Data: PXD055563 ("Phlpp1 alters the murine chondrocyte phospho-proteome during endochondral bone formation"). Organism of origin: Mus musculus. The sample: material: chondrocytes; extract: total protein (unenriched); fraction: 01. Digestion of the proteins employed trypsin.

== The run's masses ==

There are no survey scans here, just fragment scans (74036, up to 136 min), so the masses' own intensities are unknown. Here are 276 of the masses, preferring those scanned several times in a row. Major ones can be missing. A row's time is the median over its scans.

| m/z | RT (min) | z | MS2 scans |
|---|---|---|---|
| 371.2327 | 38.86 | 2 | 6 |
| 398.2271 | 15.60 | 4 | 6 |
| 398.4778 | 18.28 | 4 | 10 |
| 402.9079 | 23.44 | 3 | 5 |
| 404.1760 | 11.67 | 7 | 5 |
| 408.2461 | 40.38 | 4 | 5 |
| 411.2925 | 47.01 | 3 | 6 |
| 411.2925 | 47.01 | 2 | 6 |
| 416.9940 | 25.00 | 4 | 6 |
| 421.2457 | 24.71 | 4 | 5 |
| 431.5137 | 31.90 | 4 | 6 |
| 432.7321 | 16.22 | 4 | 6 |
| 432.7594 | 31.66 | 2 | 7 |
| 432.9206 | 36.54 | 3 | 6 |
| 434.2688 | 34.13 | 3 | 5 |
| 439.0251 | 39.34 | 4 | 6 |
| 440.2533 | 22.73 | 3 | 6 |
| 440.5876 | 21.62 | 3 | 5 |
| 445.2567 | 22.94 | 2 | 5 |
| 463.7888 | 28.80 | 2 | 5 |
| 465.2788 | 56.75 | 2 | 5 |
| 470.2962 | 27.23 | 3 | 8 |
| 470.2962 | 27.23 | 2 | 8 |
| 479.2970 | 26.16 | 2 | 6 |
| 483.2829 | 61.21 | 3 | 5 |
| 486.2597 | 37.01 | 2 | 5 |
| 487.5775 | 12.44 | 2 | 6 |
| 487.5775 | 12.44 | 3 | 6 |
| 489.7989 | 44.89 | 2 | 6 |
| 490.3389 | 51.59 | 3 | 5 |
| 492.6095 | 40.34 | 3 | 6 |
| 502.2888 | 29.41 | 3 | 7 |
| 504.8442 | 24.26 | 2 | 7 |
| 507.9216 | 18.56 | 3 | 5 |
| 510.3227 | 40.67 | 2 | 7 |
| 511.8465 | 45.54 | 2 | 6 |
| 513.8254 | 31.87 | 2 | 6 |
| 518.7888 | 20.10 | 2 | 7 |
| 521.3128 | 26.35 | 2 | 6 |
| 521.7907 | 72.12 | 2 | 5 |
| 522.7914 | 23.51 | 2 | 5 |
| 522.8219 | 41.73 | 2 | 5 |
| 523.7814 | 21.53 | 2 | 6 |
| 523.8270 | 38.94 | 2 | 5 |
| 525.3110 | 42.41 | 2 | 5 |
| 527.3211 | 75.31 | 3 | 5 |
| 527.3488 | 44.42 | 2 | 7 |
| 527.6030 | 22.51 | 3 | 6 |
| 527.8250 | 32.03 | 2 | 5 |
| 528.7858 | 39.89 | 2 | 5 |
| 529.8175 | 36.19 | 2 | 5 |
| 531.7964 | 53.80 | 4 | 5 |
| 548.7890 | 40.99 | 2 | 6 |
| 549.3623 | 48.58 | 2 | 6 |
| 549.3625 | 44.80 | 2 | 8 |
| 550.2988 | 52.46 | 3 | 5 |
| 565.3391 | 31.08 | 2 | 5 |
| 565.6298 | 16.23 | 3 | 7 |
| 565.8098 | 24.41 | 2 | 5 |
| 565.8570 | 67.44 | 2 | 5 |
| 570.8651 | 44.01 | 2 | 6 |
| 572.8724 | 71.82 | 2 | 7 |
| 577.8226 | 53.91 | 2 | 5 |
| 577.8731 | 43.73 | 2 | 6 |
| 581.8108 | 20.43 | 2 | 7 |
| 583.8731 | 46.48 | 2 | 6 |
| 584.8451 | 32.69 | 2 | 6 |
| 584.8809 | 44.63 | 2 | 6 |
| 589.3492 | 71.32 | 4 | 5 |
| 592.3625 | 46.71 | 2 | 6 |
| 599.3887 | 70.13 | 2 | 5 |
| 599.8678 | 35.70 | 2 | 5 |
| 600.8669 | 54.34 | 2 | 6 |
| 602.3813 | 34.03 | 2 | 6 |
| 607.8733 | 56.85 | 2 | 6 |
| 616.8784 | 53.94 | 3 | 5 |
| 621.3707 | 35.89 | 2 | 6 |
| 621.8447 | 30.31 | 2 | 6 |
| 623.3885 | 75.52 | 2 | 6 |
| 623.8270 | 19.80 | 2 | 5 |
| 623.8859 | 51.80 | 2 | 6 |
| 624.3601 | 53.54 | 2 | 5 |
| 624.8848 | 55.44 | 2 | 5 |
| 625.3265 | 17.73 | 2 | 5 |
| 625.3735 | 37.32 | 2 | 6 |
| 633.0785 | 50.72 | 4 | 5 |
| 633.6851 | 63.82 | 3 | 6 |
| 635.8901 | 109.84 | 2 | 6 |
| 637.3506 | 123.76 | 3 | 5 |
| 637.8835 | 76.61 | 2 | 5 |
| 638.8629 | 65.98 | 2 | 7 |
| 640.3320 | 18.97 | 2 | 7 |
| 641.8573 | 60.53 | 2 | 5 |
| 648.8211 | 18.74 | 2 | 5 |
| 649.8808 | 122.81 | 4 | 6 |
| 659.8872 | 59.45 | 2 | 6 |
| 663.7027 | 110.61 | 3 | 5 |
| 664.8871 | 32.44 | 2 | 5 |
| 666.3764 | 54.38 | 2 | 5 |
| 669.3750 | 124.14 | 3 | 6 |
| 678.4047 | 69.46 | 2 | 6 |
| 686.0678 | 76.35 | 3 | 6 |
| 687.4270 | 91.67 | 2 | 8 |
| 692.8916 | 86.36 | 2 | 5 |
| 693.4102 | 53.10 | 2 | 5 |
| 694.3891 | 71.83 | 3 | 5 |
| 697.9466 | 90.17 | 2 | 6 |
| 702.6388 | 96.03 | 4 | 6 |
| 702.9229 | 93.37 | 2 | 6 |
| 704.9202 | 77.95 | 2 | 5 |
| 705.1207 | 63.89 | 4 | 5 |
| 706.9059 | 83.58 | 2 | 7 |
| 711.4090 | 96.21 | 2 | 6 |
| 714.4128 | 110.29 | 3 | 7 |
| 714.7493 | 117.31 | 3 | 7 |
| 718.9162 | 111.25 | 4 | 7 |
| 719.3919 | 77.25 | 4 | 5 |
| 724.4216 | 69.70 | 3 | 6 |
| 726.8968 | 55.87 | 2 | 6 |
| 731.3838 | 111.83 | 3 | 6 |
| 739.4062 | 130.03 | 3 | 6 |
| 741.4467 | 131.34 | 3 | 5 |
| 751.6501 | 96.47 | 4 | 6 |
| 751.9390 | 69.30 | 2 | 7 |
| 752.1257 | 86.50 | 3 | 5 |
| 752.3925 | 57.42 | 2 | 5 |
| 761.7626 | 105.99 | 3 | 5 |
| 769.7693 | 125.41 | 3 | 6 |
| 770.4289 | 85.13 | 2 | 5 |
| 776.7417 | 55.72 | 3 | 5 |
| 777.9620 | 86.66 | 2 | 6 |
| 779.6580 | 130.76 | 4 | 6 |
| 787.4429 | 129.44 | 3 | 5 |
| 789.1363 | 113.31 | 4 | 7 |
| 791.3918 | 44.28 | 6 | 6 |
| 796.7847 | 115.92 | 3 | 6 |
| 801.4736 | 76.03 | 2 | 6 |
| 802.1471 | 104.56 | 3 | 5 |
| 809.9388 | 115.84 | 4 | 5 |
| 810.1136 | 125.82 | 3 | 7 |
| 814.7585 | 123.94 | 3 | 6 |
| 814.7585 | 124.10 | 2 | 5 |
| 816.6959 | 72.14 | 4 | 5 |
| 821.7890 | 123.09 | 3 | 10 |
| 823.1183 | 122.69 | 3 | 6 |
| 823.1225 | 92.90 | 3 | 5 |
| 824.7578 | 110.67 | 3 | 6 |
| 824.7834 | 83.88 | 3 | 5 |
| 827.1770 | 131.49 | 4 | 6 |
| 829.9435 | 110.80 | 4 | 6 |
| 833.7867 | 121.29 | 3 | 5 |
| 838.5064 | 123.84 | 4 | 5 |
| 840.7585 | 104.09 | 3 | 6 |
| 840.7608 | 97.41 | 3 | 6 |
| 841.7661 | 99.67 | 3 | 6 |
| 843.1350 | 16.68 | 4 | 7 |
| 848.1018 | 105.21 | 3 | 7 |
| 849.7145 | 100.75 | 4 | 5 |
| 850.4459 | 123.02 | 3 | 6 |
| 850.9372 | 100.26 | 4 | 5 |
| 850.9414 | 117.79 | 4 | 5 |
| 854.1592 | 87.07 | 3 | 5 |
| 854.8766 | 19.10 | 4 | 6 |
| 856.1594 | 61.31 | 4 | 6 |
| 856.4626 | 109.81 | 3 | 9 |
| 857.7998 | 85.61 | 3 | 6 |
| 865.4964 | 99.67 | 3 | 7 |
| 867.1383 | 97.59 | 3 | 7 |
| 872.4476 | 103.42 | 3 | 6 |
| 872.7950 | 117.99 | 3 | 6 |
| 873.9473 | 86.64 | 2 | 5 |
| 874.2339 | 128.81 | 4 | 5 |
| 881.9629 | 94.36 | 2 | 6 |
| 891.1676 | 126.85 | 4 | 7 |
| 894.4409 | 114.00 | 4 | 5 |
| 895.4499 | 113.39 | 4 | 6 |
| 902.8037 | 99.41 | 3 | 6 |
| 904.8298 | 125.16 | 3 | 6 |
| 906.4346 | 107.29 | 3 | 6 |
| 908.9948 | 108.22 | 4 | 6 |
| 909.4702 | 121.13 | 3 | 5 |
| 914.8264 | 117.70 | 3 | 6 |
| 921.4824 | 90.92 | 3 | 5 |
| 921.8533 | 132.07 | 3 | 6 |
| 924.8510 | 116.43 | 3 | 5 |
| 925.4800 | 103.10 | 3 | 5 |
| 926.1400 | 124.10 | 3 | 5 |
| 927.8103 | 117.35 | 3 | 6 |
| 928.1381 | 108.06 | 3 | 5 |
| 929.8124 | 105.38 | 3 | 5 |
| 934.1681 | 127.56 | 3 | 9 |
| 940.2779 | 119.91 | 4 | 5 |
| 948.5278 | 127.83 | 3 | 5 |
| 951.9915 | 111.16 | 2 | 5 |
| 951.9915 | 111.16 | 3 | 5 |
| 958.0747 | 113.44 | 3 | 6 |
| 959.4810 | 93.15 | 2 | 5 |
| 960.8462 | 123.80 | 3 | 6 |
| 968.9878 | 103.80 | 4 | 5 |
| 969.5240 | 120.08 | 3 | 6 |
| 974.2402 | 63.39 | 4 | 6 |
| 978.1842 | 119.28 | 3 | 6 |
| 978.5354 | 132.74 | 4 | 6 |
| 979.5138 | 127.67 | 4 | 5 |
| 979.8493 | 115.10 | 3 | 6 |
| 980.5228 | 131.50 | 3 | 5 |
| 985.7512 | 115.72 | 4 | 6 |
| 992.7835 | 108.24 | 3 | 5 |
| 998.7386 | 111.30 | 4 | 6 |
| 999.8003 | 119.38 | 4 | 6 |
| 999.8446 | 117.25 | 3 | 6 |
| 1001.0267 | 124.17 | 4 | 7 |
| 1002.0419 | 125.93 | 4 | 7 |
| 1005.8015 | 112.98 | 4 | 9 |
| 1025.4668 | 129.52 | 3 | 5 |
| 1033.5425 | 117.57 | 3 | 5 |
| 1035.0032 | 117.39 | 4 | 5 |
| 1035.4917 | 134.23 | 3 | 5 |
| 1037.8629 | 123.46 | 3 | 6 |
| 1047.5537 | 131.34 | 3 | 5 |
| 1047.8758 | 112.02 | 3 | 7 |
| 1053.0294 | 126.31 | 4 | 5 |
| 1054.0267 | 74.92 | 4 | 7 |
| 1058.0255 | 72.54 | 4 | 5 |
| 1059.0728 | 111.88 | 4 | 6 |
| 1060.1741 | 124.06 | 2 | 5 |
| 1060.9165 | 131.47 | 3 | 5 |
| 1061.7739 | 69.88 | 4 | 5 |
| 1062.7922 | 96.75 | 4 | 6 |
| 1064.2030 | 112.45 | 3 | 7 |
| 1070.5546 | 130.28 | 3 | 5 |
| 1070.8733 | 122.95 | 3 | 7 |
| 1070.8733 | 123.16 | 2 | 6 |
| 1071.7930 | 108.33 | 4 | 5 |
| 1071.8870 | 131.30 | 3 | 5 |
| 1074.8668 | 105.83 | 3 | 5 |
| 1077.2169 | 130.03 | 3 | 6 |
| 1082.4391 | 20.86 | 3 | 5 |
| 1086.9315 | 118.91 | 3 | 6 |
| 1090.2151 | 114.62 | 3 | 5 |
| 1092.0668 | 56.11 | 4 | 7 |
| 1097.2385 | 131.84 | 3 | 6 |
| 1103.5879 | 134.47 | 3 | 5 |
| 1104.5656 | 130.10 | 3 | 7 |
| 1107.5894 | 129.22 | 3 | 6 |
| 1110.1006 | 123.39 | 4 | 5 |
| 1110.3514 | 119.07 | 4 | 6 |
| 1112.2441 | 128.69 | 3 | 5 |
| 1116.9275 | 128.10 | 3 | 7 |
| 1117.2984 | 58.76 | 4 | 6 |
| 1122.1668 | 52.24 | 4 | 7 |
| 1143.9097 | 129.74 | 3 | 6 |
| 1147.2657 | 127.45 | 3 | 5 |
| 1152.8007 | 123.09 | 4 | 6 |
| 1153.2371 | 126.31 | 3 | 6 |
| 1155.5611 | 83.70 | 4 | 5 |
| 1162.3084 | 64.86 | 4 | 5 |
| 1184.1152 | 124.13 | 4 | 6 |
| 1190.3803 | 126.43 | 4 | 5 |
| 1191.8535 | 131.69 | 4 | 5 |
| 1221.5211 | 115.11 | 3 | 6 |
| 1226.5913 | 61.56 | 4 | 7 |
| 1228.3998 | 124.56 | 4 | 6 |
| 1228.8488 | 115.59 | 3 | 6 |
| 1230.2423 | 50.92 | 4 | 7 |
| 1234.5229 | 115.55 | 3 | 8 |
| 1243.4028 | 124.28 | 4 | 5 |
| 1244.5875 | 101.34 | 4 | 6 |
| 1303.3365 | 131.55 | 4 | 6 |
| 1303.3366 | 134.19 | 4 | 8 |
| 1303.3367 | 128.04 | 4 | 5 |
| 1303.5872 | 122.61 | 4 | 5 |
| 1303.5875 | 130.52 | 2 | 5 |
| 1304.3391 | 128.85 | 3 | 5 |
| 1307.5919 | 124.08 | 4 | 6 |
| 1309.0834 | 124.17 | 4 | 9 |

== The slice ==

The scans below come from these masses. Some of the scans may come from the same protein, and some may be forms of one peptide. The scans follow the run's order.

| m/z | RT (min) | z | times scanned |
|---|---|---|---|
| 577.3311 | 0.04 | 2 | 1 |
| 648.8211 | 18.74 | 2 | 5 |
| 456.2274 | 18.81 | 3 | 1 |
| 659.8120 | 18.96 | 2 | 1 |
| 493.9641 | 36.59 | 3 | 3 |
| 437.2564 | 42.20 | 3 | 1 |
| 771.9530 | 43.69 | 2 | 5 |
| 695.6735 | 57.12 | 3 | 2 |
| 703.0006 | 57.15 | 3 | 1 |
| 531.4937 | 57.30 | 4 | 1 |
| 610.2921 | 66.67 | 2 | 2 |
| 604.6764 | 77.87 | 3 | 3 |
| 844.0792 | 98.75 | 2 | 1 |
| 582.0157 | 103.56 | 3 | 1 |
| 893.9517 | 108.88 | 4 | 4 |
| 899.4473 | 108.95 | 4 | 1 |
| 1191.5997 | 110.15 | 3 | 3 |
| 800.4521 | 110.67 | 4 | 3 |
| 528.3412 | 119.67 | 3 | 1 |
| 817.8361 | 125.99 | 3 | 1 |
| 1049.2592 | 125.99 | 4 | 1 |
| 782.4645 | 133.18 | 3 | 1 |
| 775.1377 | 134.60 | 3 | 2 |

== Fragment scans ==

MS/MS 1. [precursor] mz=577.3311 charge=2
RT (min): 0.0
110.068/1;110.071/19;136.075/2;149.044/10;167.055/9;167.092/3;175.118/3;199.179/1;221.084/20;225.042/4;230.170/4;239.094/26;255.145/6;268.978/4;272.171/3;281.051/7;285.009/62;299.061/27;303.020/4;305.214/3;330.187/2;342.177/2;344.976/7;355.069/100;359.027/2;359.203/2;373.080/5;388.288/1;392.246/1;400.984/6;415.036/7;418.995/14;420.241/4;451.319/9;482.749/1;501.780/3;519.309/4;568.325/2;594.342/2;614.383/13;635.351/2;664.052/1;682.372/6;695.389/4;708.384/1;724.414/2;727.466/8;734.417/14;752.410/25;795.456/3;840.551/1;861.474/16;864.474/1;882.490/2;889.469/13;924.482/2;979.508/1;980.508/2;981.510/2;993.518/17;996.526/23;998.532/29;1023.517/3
Fragment ions:
imm Y	136.075
y1	175.118
y2-NH3	255.145
y2	272.171
cleaved tag	305.214
y3-NH3	342.177
y3	359.203
a1	392.246
b1	420.241
b2	519.309
prec-H2O 2+	568.325
y5	635.351
b3	682.372
y6	734.417
b4	795.456
b5-H2O	864.474
b5	882.490
Suggested sequence: [TMTpro]-DVYLSPR - 0.90
From: RNA binding motif protein, X-linked-like-1 (Rbmxl1, Q91VM5) (or a close relative)
Likely co-fragmented peptide: [TMTpro]-STTTGHLIYK[TMTpro]/3 at m/z 577.01, with y1 451.319, b3 594.342, y2 614.383, b4 695.389, y3 727.466, b5 752.410, y4 840.551, b6 889.469

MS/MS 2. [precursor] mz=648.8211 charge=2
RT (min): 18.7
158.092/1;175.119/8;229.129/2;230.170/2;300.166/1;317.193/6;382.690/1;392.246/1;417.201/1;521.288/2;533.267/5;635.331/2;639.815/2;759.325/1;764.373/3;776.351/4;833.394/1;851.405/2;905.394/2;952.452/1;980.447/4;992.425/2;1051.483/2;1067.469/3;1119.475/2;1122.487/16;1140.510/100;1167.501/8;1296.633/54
Fragment ions:
y1-NH3	158.092
y1	175.119
y2-NH3	229.129
y3-NH3	300.166
y3	317.193
b1	392.246
b2	521.288
y5	533.267
b3	635.331
prec-H2O 2+	639.815
y7-NH3	759.325
b4	764.373
y7	776.351
b5-H2O	833.394
b5	851.405
y8	905.394
a6	952.452
b6	980.447
b7	1051.483
prec	1296.633
Suggested sequence: [TMTpro]-SENESEAAR - 0.99
From: Vacuolar protein sorting-associated protein 4B (Vps4b, P46467)

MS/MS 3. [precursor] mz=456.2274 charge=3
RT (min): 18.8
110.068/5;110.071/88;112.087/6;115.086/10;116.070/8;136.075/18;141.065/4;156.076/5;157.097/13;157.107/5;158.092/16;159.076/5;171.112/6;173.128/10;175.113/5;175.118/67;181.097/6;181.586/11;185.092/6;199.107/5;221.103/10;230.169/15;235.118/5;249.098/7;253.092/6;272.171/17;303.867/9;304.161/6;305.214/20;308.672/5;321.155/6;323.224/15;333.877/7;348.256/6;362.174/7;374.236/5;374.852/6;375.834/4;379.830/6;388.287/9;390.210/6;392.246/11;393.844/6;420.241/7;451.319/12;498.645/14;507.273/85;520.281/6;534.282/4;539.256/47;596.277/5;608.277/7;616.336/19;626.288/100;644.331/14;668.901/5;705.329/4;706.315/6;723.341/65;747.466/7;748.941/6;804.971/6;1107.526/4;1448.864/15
Fragment ions:
imm H	110.071
imm R-NH3	112.087
imm Y	136.075
PS-CO internal	157.097
y1-H2O	157.107
y1-NH3	158.092
y1	175.118
PS internal	185.092
HP internal	235.118
DH internal	253.092
cleaved tag	305.214
y2-NH3	321.155
y7 2+	362.174
b1	392.246
b2	507.273
y5	539.256
y6-H2O	608.277
a3	616.336
y6	626.288
b3	644.331
y7-H2O	705.329
y7-NH3	706.315
y7	723.341
Suggested sequence: [TMTpro]-SDHPSGGSYR - 0.99
From: RNA binding motif protein, X-linked-like-1 (Rbmxl1, Q91VM5) (or a close relative)

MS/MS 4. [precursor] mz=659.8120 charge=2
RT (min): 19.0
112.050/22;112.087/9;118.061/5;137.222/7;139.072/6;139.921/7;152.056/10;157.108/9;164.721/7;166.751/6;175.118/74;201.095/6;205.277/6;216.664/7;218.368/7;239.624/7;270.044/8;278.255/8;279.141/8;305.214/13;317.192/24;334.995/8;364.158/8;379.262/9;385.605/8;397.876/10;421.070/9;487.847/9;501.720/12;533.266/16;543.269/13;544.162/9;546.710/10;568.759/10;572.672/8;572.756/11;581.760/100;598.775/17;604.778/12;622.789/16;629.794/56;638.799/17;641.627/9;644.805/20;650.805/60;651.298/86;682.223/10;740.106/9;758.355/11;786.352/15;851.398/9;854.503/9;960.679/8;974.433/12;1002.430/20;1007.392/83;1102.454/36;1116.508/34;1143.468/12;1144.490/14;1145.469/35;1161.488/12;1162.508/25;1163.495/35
Relative to scan 2, the neutral mass is about 21.98 Da heavier. Shared peaks include that scan's y1, y3 and y5. Moved by the same mass: that scan's b2 to 543.269, b4 to 786.352, b6 to 1002.430.
Fragment ions:
imm R-NH3	112.087
y1-H2O	157.108
y1	175.118
cleaved tag	305.214
y3	317.192
y5	533.266
b2	543.269
prec-H2O 2+	650.805
prec-NH3 2+	651.298
a4	758.355
b4	786.352
a6	974.433
b6	1002.430
Suggested sequence: [TMTpro]-SENESEAAR with a sodium ion in place of a proton (+21.982 Da) (unlocalised) - 0.90
From: Vacuolar protein sorting-associated protein 4B (Vps4b, P46467)

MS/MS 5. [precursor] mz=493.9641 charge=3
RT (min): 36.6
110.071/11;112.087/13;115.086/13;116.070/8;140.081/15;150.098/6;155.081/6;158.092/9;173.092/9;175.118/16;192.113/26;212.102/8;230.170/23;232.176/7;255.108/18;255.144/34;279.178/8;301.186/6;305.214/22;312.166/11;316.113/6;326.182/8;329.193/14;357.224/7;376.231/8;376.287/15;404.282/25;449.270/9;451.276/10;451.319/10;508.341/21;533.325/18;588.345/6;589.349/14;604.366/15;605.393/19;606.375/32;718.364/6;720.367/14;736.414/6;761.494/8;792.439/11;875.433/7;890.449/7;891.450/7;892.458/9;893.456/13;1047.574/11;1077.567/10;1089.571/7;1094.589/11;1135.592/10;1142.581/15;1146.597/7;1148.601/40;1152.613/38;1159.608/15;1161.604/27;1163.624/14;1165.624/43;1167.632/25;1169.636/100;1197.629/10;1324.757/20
Fragment ions:
imm R-NH3	112.087
cleaved tag	305.214
a1	376.287
b1	404.282
y1	451.319
y2	508.341
b2	533.325
b3	604.366
y3	605.393
y4	761.494
Suggested sequence: [TMTpro]-VEADRPGK[TMTpro] - 0.90
From: RNA binding motif protein, X-linked-like-1 (Rbmxl1, Q91VM5) (or a close relative)

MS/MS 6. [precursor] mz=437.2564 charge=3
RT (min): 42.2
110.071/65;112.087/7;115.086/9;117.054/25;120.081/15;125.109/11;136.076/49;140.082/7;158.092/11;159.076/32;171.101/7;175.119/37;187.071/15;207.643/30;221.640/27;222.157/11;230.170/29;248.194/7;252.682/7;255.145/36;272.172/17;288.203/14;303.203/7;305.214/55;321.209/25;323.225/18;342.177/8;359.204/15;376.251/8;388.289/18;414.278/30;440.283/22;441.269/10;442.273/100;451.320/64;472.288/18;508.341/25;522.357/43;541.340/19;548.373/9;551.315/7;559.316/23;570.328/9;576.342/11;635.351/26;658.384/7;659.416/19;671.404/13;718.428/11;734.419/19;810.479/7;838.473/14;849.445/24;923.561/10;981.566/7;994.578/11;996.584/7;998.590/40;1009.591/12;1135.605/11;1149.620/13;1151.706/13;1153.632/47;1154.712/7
Against scan 1, the neutral mass is about 156.10 Da heavier. The peaks in common include that scan's y1, y2, y3, y5 and y6. Shifted by that mass: that scan's b1 to 576.342 (b2 here), b3 to 838.473 (b4 here).
Fragment ions:
imm R-NH3	112.087
imm Y	136.076
y1-NH3	158.092
y3-H2O 2+	171.101
y1	175.119
y2-NH3	255.145
y2	272.172
cleaved tag	305.214
y3-NH3	342.177
y3	359.204
y4	472.288
b2-NH3	559.316
b2	576.342
y5	635.351
b3-NH3	658.384
y6	734.419
a4	810.479
b4	838.473
y7	849.445
Suggested sequence: [TMTpro]-RDVYLSPR - 0.99
From: RNA binding motif protein, X-linked-like-1 (Rbmxl1, Q91VM5) (or a close relative)

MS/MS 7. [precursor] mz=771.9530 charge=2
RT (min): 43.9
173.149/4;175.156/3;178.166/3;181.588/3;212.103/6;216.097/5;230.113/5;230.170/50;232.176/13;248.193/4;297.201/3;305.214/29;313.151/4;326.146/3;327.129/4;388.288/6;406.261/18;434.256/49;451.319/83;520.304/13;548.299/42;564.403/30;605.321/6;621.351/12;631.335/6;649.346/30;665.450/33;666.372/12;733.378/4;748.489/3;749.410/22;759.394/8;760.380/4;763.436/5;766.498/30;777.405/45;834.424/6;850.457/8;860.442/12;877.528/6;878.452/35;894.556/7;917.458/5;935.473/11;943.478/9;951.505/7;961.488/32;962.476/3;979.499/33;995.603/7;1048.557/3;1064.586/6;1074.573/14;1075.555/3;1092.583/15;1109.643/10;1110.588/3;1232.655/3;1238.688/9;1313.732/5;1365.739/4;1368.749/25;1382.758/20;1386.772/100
Fragment ions:
TQ-H2O internal	212.103
NT internal	216.097
TQ internal	230.113
cleaved tag	305.214
a1	406.261
b1	434.256
y1	451.319
a2	520.304
b2	548.299
y2	564.403
a3	621.351
b3-H2O	631.335
b3	649.346
y3	665.450
y4-H2O	748.489
a4	749.410
b4-H2O	759.394
b4-NH3	760.380
prec-NH3 2+	763.436
y4	766.498
b4	777.405
a5	850.457
b5-H2O	860.442
y5-NH3	877.528
b5	878.452
y5	894.556
a6	951.505
b6-H2O	961.488
b6-NH3	962.476
b6	979.499
y6	995.603
a7	1064.586
b7-H2O	1074.573
b7-NH3	1075.555
b7	1092.583
y7	1109.643
Suggested sequence: [TMTpro]-ENTQTTIK[TMTpro] - 0.99
From: Heterogeneous nuclear ribonucleoprotein K (Hnrnpk, P61979)

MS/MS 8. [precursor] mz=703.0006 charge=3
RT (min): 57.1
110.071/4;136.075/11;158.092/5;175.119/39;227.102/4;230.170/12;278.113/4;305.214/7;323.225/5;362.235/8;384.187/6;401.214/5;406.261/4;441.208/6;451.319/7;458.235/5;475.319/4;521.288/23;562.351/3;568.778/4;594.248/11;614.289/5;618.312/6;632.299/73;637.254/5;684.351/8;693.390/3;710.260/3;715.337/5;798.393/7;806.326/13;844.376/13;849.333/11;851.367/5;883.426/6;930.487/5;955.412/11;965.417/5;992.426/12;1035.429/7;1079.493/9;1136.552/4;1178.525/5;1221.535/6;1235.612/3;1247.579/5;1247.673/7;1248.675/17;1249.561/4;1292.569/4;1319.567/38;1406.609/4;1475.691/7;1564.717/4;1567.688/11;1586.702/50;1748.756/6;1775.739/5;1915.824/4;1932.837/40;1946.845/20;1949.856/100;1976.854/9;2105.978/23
Fragment ions:
imm Y	136.075
y1-NH3	158.092
y1	175.119
PE internal	227.102
YN internal	278.113
cleaved tag	305.214
y3-NH3	384.187
y3	401.214
b1	406.261
y4-NH3	441.208
y4	458.235
b2	521.288
y6-H2O	614.289
y6	632.299
b3	684.351
b4	798.393
y8-NH3	849.333
y16 2+	851.367
y10-NH3	1035.429
y12-NH3	1221.535
y13-NH3	1292.569
y14-NH3	1406.609
b11	1475.691
y15	1586.702
Suggested sequence: [TMTpro]-TDYNASVSVPDSSGPER + a sodium ion in place of a proton (+21.982 Da) (site open) - 0.90
From: Heterogeneous nuclear ribonucleoprotein K (Hnrnpk, P61979)

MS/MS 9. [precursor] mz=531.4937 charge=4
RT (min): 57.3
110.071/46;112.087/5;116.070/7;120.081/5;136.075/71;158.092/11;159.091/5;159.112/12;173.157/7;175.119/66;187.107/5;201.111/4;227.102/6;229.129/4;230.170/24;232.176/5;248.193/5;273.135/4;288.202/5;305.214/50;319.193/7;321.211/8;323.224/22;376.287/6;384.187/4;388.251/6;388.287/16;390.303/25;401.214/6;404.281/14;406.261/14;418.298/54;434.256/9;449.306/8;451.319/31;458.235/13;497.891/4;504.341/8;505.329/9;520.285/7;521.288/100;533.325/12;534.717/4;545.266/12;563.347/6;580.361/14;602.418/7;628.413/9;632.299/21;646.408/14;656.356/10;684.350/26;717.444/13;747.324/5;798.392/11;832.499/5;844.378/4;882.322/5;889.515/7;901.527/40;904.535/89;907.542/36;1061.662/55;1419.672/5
Relative to scan 8, this peptide measures about 15.97 Da heavier. The peaks in common include that scan's b1, b2, b3, b4, y1, y3, y4 and y6.
Fragment ions:
imm R-NH3	112.087
imm Y	136.075
y1-NH3	158.092
y1	175.119
y3 2+	201.111
y5 2+	273.135
cleaved tag	305.214
y3-NH3	384.187
y3	401.214
b1	406.261
y4	458.235
b2	521.288
y10 2+	534.717
y5	545.266
y6	632.299
a3	656.356
b3	684.350
b4	798.392
y8	882.322
Suggested sequence: [TMTpro]-TDYNASVSVPDSSGPER, carrying a calcium ion in place of two protons (+37.947 Da) at an undetermined site - 0.90
From: Heterogeneous nuclear ribonucleoprotein K (Hnrnpk, P61979)

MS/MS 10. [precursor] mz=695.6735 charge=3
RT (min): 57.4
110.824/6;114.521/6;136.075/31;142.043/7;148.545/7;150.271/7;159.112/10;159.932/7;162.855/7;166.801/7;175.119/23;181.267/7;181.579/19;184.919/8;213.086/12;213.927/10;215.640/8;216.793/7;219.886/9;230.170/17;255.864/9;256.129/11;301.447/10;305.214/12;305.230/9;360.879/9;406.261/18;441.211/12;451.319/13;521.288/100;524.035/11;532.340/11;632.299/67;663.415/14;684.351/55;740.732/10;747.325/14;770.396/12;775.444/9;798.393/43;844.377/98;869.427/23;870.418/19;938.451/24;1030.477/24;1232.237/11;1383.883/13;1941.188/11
Compared with scan 8, the neutral mass is about 21.98 Da lighter. Shared peaks include scan 8's b1, b2, b3, b4, y1 and y6.
Fragment ions:
imm Y	136.075
y1	175.119
PD internal	213.086
cleaved tag	305.214
b1	406.261
y4-NH3	441.211
b2	521.288
y6	632.299
b3	684.351
y7	747.325
a4	770.396
b4	798.393
y8	844.377
b5	869.427
b6-H2O	938.451
y10	1030.477
Suggested sequence: [TMTpro]-TDYNASVSVPDSSGPER - 0.99
From: Heterogeneous nuclear ribonucleoprotein K (Hnrnpk, P61979)

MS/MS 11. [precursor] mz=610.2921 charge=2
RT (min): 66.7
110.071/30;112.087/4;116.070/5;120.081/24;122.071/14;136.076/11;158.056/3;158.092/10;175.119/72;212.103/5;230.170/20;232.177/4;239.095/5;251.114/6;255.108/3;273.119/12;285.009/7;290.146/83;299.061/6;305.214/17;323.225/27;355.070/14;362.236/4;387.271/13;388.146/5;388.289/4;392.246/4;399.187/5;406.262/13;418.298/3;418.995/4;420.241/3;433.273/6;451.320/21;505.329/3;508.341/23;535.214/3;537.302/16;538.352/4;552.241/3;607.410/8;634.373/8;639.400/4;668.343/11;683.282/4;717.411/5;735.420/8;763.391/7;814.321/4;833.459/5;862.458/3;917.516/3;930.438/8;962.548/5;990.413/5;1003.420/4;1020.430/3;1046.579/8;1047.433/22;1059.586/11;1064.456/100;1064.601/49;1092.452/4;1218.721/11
Fragment ions:
imm R-NH3	112.087
imm F	120.081
y1-NH3	158.092
y1	175.119
y2-NH3	273.119
y2	290.146
cleaved tag	305.214
y3-NH3	388.146
b1	406.262
y4-NH3	535.214
b2	537.302
y4	552.241
b3	668.343
y5	683.282
y6	814.321
b5	930.438
Suggested sequence: [TMTpro]-TMMFDDR - 0.98
From: Heterogeneous nuclear ribonucleoprotein K (Hnrnpk, P61979)

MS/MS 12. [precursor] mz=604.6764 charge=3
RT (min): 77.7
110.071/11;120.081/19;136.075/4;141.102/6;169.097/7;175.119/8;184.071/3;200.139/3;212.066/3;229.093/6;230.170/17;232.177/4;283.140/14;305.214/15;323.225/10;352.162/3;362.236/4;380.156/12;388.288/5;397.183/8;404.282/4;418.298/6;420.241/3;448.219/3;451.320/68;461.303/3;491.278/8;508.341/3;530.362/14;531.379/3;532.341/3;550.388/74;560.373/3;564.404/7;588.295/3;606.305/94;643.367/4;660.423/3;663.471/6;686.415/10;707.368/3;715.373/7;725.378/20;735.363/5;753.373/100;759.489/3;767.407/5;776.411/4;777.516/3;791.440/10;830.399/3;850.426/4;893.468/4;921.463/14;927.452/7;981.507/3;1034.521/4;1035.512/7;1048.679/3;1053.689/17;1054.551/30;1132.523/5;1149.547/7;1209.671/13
Fragment ions:
imm F	120.081
PA-CO internal	141.102
PA internal	169.097
NN internal	229.093
PAN internal	283.140
cleaved tag	305.214
b1	362.236
PANN internal	397.183
y1	451.320
b2	491.278
y2	550.388
b3-H2O	588.295
b3	606.305
y3	663.471
a4	725.378
b4-H2O	735.363
b4	753.373
y4	777.516
b5	850.426
a6	893.468
b6	921.463
b7	1035.512
b8-NH3	1132.523
b8	1149.547
Suggested sequence: [TMTpro]-GEDFPANNIVK[TMTpro] - 0.99
From: Translocon-associated protein subunit alpha (Ssr1, Q9CY50)

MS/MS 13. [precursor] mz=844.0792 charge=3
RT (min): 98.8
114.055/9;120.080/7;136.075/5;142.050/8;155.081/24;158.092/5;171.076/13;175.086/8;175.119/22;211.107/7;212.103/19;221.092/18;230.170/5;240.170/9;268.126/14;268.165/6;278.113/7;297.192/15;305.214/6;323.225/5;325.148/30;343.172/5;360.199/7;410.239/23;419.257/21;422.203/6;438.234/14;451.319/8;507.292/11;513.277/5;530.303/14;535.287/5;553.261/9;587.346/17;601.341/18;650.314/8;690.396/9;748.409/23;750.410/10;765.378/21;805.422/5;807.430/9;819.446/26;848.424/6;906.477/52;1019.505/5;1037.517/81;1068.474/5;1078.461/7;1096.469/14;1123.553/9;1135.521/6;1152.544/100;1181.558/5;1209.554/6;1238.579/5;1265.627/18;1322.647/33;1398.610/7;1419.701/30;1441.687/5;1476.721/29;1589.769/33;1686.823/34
Fragment ions:
imm F	120.080
imm Y	136.075
y1-NH3	158.092
y1	175.119
cleaved tag	305.214
b1	419.257
b3	587.346
y6	690.396
b4	750.410
y7	805.422
b5	807.430
y10	1123.553
y11	1238.579
y12	1398.610
Suggested sequence: [TMTpro]-NPAYGPNIC[Carbamidomethyl]DGNFDTVAMLR as its M+1 isotope - 0.90
From: Matrix metalloproteinase-14 (Mmp14, P53690)

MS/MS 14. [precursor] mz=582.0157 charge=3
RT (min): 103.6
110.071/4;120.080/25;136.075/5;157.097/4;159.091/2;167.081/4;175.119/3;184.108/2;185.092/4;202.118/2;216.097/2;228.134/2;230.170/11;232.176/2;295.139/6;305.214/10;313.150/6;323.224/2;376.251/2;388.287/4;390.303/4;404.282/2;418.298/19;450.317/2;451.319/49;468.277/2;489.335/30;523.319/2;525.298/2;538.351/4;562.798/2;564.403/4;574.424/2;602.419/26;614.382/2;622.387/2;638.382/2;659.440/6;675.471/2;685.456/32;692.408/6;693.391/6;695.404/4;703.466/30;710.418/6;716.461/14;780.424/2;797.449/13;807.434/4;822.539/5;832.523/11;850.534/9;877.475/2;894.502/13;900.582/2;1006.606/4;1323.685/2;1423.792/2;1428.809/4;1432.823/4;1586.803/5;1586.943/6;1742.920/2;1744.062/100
Fragment ions:
imm F	120.080
PS-CO internal	157.097
PS-H2O internal	167.081
PS internal	185.092
SQ internal	216.097
PSQ-H2O internal	295.139
cleaved tag	305.214
PSQ internal	313.150
a1	390.303
b1	418.298
y1	451.319
b2	489.335
a3	574.424
b3	602.419
a4	675.471
b4-H2O	685.456
y3-H2O	692.408
y3-NH3	693.391
b4	703.466
y3	710.418
y4-NH3	780.424
y4	797.449
a5	822.539
b5-H2O	832.523
b5	850.534
y5-NH3	877.475
y5	894.502
Suggested sequence: [TMTpro]-LALTFPSQMK[TMTpro] - 0.99
From: Protein diaphanous homolog 2 (Diaph2, O70566)

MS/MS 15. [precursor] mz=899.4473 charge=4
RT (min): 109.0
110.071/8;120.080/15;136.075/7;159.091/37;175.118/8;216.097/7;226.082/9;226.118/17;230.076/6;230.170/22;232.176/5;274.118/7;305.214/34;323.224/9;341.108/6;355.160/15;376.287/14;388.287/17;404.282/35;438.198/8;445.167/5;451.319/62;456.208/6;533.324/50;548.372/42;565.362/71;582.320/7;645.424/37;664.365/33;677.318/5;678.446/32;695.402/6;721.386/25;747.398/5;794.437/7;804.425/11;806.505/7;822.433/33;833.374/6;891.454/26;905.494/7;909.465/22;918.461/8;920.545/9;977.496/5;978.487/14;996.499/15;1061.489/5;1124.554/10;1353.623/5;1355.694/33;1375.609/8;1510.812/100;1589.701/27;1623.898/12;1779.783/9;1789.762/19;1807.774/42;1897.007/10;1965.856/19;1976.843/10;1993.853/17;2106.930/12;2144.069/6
Fragment ions:
imm W	159.091
SQ internal	216.097
PQ internal	226.118
ND internal	230.076
SW internal	274.118
cleaved tag	305.214
PQE internal	355.160
a1	376.287
b1	404.282
SQND internal	445.167
y1	451.319
PQET internal	456.208
b2	533.324
y2	565.362
b3	664.365
y3	678.446
b4	721.386
a5	794.437
b5-H2O	804.425
y4	806.505
b5	822.433
b6-H2O	891.454
b6	909.465
y5	920.545
b7-H2O	978.487
b7	996.499
b8	1124.554
b10	1353.623
b12	1589.701
a14	1779.783
b14-H2O	1789.762
b14	1807.774
a15	1965.856
b15-NH3	1976.843
b15	1993.853
b16	2106.930
Suggested sequence: [TMTpro]-VEMGTSSQNDVDMSWIPQETLNQINK[TMTpro] with a sodium ion in place of a proton (+21.982 Da); the site is not settled - 0.90
From: Translocon-associated protein subunit alpha (Ssr1, Q9CY50)

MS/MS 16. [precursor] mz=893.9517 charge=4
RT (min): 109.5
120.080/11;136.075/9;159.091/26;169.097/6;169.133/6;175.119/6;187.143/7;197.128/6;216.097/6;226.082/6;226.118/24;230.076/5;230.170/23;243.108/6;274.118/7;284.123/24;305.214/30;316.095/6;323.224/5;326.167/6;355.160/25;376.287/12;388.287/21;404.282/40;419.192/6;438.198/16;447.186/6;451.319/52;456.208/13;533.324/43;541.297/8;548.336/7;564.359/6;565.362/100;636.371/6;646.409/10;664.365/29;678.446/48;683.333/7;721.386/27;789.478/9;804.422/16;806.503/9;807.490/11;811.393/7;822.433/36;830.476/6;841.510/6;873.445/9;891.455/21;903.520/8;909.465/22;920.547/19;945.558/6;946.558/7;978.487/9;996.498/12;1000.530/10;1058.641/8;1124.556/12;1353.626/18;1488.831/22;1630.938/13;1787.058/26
Compared with scan 15, this peptide measures about 21.98 Da lighter. Recurring here: that scan's b7, b8, b10, y1, y2, y3, y4 and y5.
Fragment ions:
imm W	159.091
SQ internal	216.097
PQ internal	226.118
ND internal	230.076
QN internal	243.108
SW internal	274.118
cleaved tag	305.214
PQE internal	355.160
a1	376.287
b1	404.282
y1	451.319
PQET internal	456.208
b2	533.324
y2-NH3	548.336
y2	565.362
a3	636.371
b3	664.365
y3	678.446
PQETLN internal	683.333
b4	721.386
y4-NH3	789.478
b5-H2O	804.422
y4	806.503
b5	822.433
b6-H2O	891.455
y5-NH3	903.520
b6	909.465
y5	920.547
b7-H2O	978.487
b7	996.498
b8	1124.556
b10	1353.626
y10	1488.831
Suggested sequence: [TMTpro]-VEMGTSSQNDVDMSWIPQETLNQINK[TMTpro] - 0.99
From: Translocon-associated protein subunit alpha (Ssr1, Q9CY50)
Likely co-fragmented peptide: [TMTpro]-VLEALDLYNK[TMTpro]/2 at m/z 893.53, with b3 646.409, y4 841.510, b6 945.558, b7 1058.641

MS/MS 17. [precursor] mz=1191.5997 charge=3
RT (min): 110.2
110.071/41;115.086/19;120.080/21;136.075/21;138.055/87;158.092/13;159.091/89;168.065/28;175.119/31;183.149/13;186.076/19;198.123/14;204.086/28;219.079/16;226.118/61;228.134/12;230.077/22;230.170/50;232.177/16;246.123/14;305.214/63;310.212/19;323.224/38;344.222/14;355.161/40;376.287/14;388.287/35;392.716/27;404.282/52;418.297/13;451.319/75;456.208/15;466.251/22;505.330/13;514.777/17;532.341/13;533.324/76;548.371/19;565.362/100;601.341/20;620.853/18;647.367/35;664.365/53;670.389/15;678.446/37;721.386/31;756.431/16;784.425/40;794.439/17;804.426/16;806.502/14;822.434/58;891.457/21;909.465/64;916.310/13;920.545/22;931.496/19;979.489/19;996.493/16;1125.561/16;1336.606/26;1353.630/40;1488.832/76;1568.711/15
The same neutral mass as scan 16, in a different charge state. Shared peaks include scan 16's b7, b10, y1, y2, y3, y4, y5 and y10.
Fragment ions:
imm W	159.091
PQ-CO internal	198.123
MS internal	219.079
PQ internal	226.118
LN internal	228.134
ND internal	230.077
cleaved tag	305.214
PQE internal	355.161
a1	376.287
b1	404.282
y1	451.319
PQET internal	456.208
a2	505.330
b2	533.324
y2	565.362
b3	664.365
y3	678.446
b4	721.386
a5	794.439
b5-H2O	804.426
y4	806.502
b5	822.434
b6-H2O	891.457
b6	909.465
y5	920.545
b7	996.493
b10-NH3	1336.606
b10	1353.630
y10	1488.832
Suggested sequence: [TMTpro]-VEMGTSSQNDVDMSWIPQETLNQINK[TMTpro] - 0.99
From: Translocon-associated protein subunit alpha (Ssr1, Q9CY50)

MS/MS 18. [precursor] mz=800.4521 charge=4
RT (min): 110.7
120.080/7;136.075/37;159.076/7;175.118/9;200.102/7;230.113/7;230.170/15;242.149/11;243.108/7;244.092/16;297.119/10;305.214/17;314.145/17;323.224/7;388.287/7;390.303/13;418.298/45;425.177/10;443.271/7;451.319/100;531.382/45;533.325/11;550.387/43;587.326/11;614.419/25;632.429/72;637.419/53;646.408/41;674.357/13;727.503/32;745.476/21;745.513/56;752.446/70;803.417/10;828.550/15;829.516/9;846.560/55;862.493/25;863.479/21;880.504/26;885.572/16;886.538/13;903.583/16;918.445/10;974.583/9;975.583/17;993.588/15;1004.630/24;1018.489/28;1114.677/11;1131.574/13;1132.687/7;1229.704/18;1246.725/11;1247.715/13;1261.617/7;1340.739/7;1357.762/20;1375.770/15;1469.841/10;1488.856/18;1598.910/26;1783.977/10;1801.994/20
Fragment ions:
imm Y	136.075
TG internal	159.076
AQ internal	200.102
TQ internal	230.113
QI internal	242.149
QN internal	243.108
QD internal	244.092
cleaved tag	305.214
QNA internal	314.145
a1	390.303
b1	418.298
y1	451.319
b2	531.382
y2	550.387
b3-H2O	614.419
b3	632.429
y3	637.419
b4-H2O	727.503
b4	745.513
y4	752.446
b5-H2O	828.550
b5	846.560
y5-H2O	862.493
y5-NH3	863.479
y5	880.504
b6-H2O	885.572
b6	903.583
y6-H2O	975.583
y6	993.588
b7	1004.630
b8-H2O	1114.677
b8	1132.687
b9-H2O	1229.704
b9	1247.715
b10-H2O	1357.762
b10	1375.770
b11	1488.856
b12-H2O	1598.910
b14-H2O	1783.977
b14	1801.994
Suggested sequence: [TMTpro]-IITITGTQDQIQNAQYLLQN[Deamidated]SVK[TMTpro] - 0.99
From: Heterogeneous nuclear ribonucleoprotein K (Hnrnpk, P61979)

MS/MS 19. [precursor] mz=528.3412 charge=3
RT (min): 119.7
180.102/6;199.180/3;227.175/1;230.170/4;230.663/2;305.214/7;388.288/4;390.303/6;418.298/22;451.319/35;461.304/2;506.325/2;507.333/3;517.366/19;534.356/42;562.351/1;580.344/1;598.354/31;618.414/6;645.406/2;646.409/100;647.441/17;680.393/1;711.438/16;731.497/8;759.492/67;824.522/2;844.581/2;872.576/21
Fragment ions:
IL-CO internal	199.180
IL internal	227.175
cleaved tag	305.214
a1	390.303
b1	418.298
y1	451.319
b2	517.366
y2-CH4SO	534.356
y2-H2O	580.344
y2	598.354
a3	618.414
b3	646.409
y3-CH4SO	647.441
y3	711.438
a4	731.497
b4	759.492
y4	824.522
a5	844.581
b5	872.576
Suggested sequence: [TMTpro]-IVEILLM[Oxidation]K[TMTpro] - 0.99
From: RNA binding motif protein, X-linked-like-1 (Rbmxl1, Q91VM5)

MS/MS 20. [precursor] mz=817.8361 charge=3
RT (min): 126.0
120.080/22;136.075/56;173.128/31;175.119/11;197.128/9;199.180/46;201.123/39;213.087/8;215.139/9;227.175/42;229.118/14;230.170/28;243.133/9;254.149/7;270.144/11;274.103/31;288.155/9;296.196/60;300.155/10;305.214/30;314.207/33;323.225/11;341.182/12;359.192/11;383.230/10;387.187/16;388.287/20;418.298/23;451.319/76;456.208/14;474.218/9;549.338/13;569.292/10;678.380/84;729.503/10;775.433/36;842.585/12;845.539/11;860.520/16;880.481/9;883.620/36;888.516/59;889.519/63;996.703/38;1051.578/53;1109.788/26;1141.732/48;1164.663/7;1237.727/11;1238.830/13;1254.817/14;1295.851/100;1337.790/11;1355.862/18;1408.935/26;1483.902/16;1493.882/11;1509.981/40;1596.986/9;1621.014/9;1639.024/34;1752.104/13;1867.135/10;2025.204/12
Fragment ions:
a2	199.180
b2	227.175
SIS-H2O internal	270.144
SAD internal	274.103
SIS internal	288.155
b3-H2O	296.196
ADI internal	300.155
cleaved tag	305.214
b3	314.207
SISA internal	359.192
ISAD internal	387.187
y1	451.319
y2	883.620
y3	996.703
y4	1109.788
y5	1238.830
y6	1295.851
y7	1408.935
y8	1509.981
y9-H2O	1621.014
y9	1639.024
y10	1752.104
y11	1867.135
y13	2025.204
Suggested sequence: ILSISADIETIGEILK[TMTpro]K[TMTpro] - 0.99
From: Heterogeneous nuclear ribonucleoprotein K (Hnrnpk, P61979)

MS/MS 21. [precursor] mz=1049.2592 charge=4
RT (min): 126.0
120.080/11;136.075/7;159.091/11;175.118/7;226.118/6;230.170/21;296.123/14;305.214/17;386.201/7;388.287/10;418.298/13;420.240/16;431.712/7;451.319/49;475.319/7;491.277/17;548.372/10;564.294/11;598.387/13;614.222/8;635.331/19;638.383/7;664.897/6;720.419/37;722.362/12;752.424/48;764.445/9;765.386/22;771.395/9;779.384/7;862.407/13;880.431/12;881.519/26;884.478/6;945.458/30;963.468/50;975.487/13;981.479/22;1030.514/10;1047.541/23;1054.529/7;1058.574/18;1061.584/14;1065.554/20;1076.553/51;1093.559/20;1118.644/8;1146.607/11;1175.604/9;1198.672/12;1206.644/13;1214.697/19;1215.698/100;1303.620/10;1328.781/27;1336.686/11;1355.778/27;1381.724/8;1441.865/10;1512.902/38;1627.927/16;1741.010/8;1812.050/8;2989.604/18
Fragment ions:
imm W	159.091
cleaved tag	305.214
y1	451.319
b2	491.277
y4	720.419
b5	862.407
b6	975.487
y7-H2O	1047.541
y7	1065.554
b9	1303.620
Suggested sequence: [TMTpro]-ADPNC[Carbamidomethyl]IVNDLLTPC[Carbamidomethyl]SPGDPGAIEMTWMDVPGDK[TMTpro] - 0.60 or none of these - 0.40
From: Vacuolar protein sorting-associated protein 4B (Vps4b, P46467), if the peptide is right

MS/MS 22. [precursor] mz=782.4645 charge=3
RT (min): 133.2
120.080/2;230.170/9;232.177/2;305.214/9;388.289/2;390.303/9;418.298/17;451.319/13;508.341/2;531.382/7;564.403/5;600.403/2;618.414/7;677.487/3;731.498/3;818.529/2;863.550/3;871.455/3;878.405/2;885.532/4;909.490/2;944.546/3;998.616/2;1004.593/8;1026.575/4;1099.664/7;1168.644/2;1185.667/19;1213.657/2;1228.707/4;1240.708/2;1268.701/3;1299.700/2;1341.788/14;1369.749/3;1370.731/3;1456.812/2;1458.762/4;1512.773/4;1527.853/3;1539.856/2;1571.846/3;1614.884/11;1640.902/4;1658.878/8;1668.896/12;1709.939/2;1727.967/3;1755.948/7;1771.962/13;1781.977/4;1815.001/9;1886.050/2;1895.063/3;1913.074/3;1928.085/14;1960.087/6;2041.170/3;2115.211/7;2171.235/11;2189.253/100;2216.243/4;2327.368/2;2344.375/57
Fragment ions:
cleaved tag	305.214
a1	390.303
b1	418.298
y1	451.319
b2	531.382
y2	564.403
b3-H2O	600.403
b3	618.414
y3	677.487
b4	731.498
b5	818.529
y5	863.550
b7	1004.593
b8-H2O	1099.664
y8	1228.707
a9	1240.708
b9	1268.701
y9	1341.788
b10	1369.749
y10	1456.812
y11	1527.853
b12	1539.856
y12	1614.884
a13	1640.902
b13	1668.896
y13	1727.967
b14	1781.977
y14	1815.001
b15	1895.063
y15	1928.085
Suggested sequence: [TMTpro]-ILSISADIETIGEILK[TMTpro] plus a sodium ion in place of a proton (+21.982 Da), site not determined - 0.90
From: Heterogeneous nuclear ribonucleoprotein K (Hnrnpk, P61979)

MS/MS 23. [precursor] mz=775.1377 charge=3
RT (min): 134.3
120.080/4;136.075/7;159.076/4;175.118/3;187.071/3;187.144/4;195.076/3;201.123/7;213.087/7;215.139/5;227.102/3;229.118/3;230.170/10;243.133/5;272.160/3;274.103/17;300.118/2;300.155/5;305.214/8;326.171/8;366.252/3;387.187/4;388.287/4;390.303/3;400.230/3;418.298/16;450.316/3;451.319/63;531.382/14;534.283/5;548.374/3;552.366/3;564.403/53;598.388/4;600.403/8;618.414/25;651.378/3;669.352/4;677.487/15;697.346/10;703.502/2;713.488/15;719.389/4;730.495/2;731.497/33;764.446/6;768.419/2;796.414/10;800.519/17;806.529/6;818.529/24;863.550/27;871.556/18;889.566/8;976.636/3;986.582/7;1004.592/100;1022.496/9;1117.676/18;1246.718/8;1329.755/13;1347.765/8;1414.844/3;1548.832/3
Against scan 22, the neutral mass is about 21.98 Da lighter. Recurring here: that scan's b3, b4, b5, b7, y1, y2, y3 and y5. Shifted by that mass: scan 22's b9 to 1246.718, b10 to 1347.765.
Fragment ions:
SA internal	159.076
AD internal	187.071
TI-CO internal	187.144
LS internal	201.123
TI internal	215.139
DI internal	229.118
IE internal	243.133
ISA internal	272.160
SAD internal	274.103
ADI internal	300.155
cleaved tag	305.214
ISAD internal	387.187
a1	390.303
b1	418.298
y1	451.319
b2	531.382
y2	564.403
b3-H2O	600.403
b3	618.414
y3	677.487
a4	703.502
b4-H2O	713.488
b4	731.497
b5-H2O	800.519
y4	806.529
b5	818.529
y5	863.550
b6-H2O	871.556
b6	889.566
y6	976.636
b7-H2O	986.582
b7	1004.592
b8	1117.676
b9	1246.718
b10-H2O	1329.755
b10	1347.765
Suggested sequence: [TMTpro]-ILSISADIETIGEILK[TMTpro] - 0.99
From: Heterogeneous nuclear ribonucleoprotein K (Hnrnpk, P61979)

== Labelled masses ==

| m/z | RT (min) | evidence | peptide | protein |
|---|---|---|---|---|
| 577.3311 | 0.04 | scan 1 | [TMTpro]-DVYLSPR | Rbmxl1 (or a close relative) |
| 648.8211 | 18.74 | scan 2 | [TMTpro]-SENESEAAR | Vps4b |
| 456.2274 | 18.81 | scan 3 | [TMTpro]-SDHPSGGSYR | Rbmxl1 (or a close relative) |
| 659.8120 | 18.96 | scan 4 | [TMTpro]-SENESEAAR plus a sodium ion in place of a proton (+21.982 Da), site not determined | Vps4b |
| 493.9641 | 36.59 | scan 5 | [TMTpro]-VEADRPGK[TMTpro] | Rbmxl1 (or a close relative) |
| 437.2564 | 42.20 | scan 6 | [TMTpro]-RDVYLSPR | Rbmxl1 (or a close relative) |
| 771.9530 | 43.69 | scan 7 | [TMTpro]-ENTQTTIK[TMTpro] | Hnrnpk |
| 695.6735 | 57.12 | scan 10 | [TMTpro]-TDYNASVSVPDSSGPER | Hnrnpk |
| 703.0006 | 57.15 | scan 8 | [TMTpro]-TDYNASVSVPDSSGPER with a sodium ion in place of a proton (+21.982 Da); the site is not settled | Hnrnpk |
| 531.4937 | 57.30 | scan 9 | [TMTpro]-TDYNASVSVPDSSGPER with a calcium ion in place of two protons (+37.947 Da); the site is not settled | Hnrnpk |
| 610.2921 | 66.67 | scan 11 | [TMTpro]-TMMFDDR | Hnrnpk |
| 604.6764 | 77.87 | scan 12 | [TMTpro]-GEDFPANNIVK[TMTpro] | Ssr1 |
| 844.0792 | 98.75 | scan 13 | [TMTpro]-NPAYGPNIC[Carbamidomethyl]DGNFDTVAMLR as its M+1 isotope | Mmp14 |
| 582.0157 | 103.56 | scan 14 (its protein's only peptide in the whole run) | [TMTpro]-LALTFPSQMK[TMTpro] | Diaph2 (rests on one peptide) |
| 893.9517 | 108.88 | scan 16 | [TMTpro]-VEMGTSSQNDVDMSWIPQETLNQINK[TMTpro] | Ssr1 |
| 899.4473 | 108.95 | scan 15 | [TMTpro]-VEMGTSSQNDVDMSWIPQETLNQINK[TMTpro] + a sodium ion in place of a proton (+21.982 Da) (site open) | Ssr1 |
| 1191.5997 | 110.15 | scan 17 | [TMTpro]-VEMGTSSQNDVDMSWIPQETLNQINK[TMTpro] | Ssr1 |
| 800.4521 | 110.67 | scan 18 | [TMTpro]-IITITGTQDQIQNAQYLLQN[Deamidated]SVK[TMTpro] | Hnrnpk |
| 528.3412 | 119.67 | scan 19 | [TMTpro]-IVEILLM[Oxidation]K[TMTpro] | Rbmxl1 |
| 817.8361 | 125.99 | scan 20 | ILSISADIETIGEILK[TMTpro]K[TMTpro] | Hnrnpk |
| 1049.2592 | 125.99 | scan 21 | [TMTpro]-ADPNC[Carbamidomethyl]IVNDLLTPC[Carbamidomethyl]SPGDPGAIEMTWMDVPGDK[TMTpro] (uncertain) | Vps4b, if the peptide is right |
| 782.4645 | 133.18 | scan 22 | [TMTpro]-ILSISADIETIGEILK[TMTpro] and a sodium ion in place of a proton (+21.982 Da), position not fixed by the fragments | Hnrnpk |
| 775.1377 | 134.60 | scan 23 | [TMTpro]-ILSISADIETIGEILK[TMTpro] | Hnrnpk |

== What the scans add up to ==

- Scans 1, 3, 5, 6 and 19: 5 peptides of RNA binding motif protein, X-linked-like-1 (Rbmxl1, Q91VM5). These scans cover residues 2-9, 34-41, 200-207 and 270-279 of its 388 residues. 4 of the peptides could also come from a close relative.
- Scans 7, 8, 9, 10, 11, 18, 20, 22 and 23: 6 peptides of Heterogeneous nuclear ribonucleoprotein K (Hnrnpk, P61979). These scans cover residues 70-103, 172-179, 240-246 and 434-456 of its 463 residues.
- Scans 12, 15, 16 and 17: 2 peptides of Translocon-associated protein subunit alpha (Ssr1, Q9CY50). These scans cover residues 92-102 and 241-266 of its 286 residues.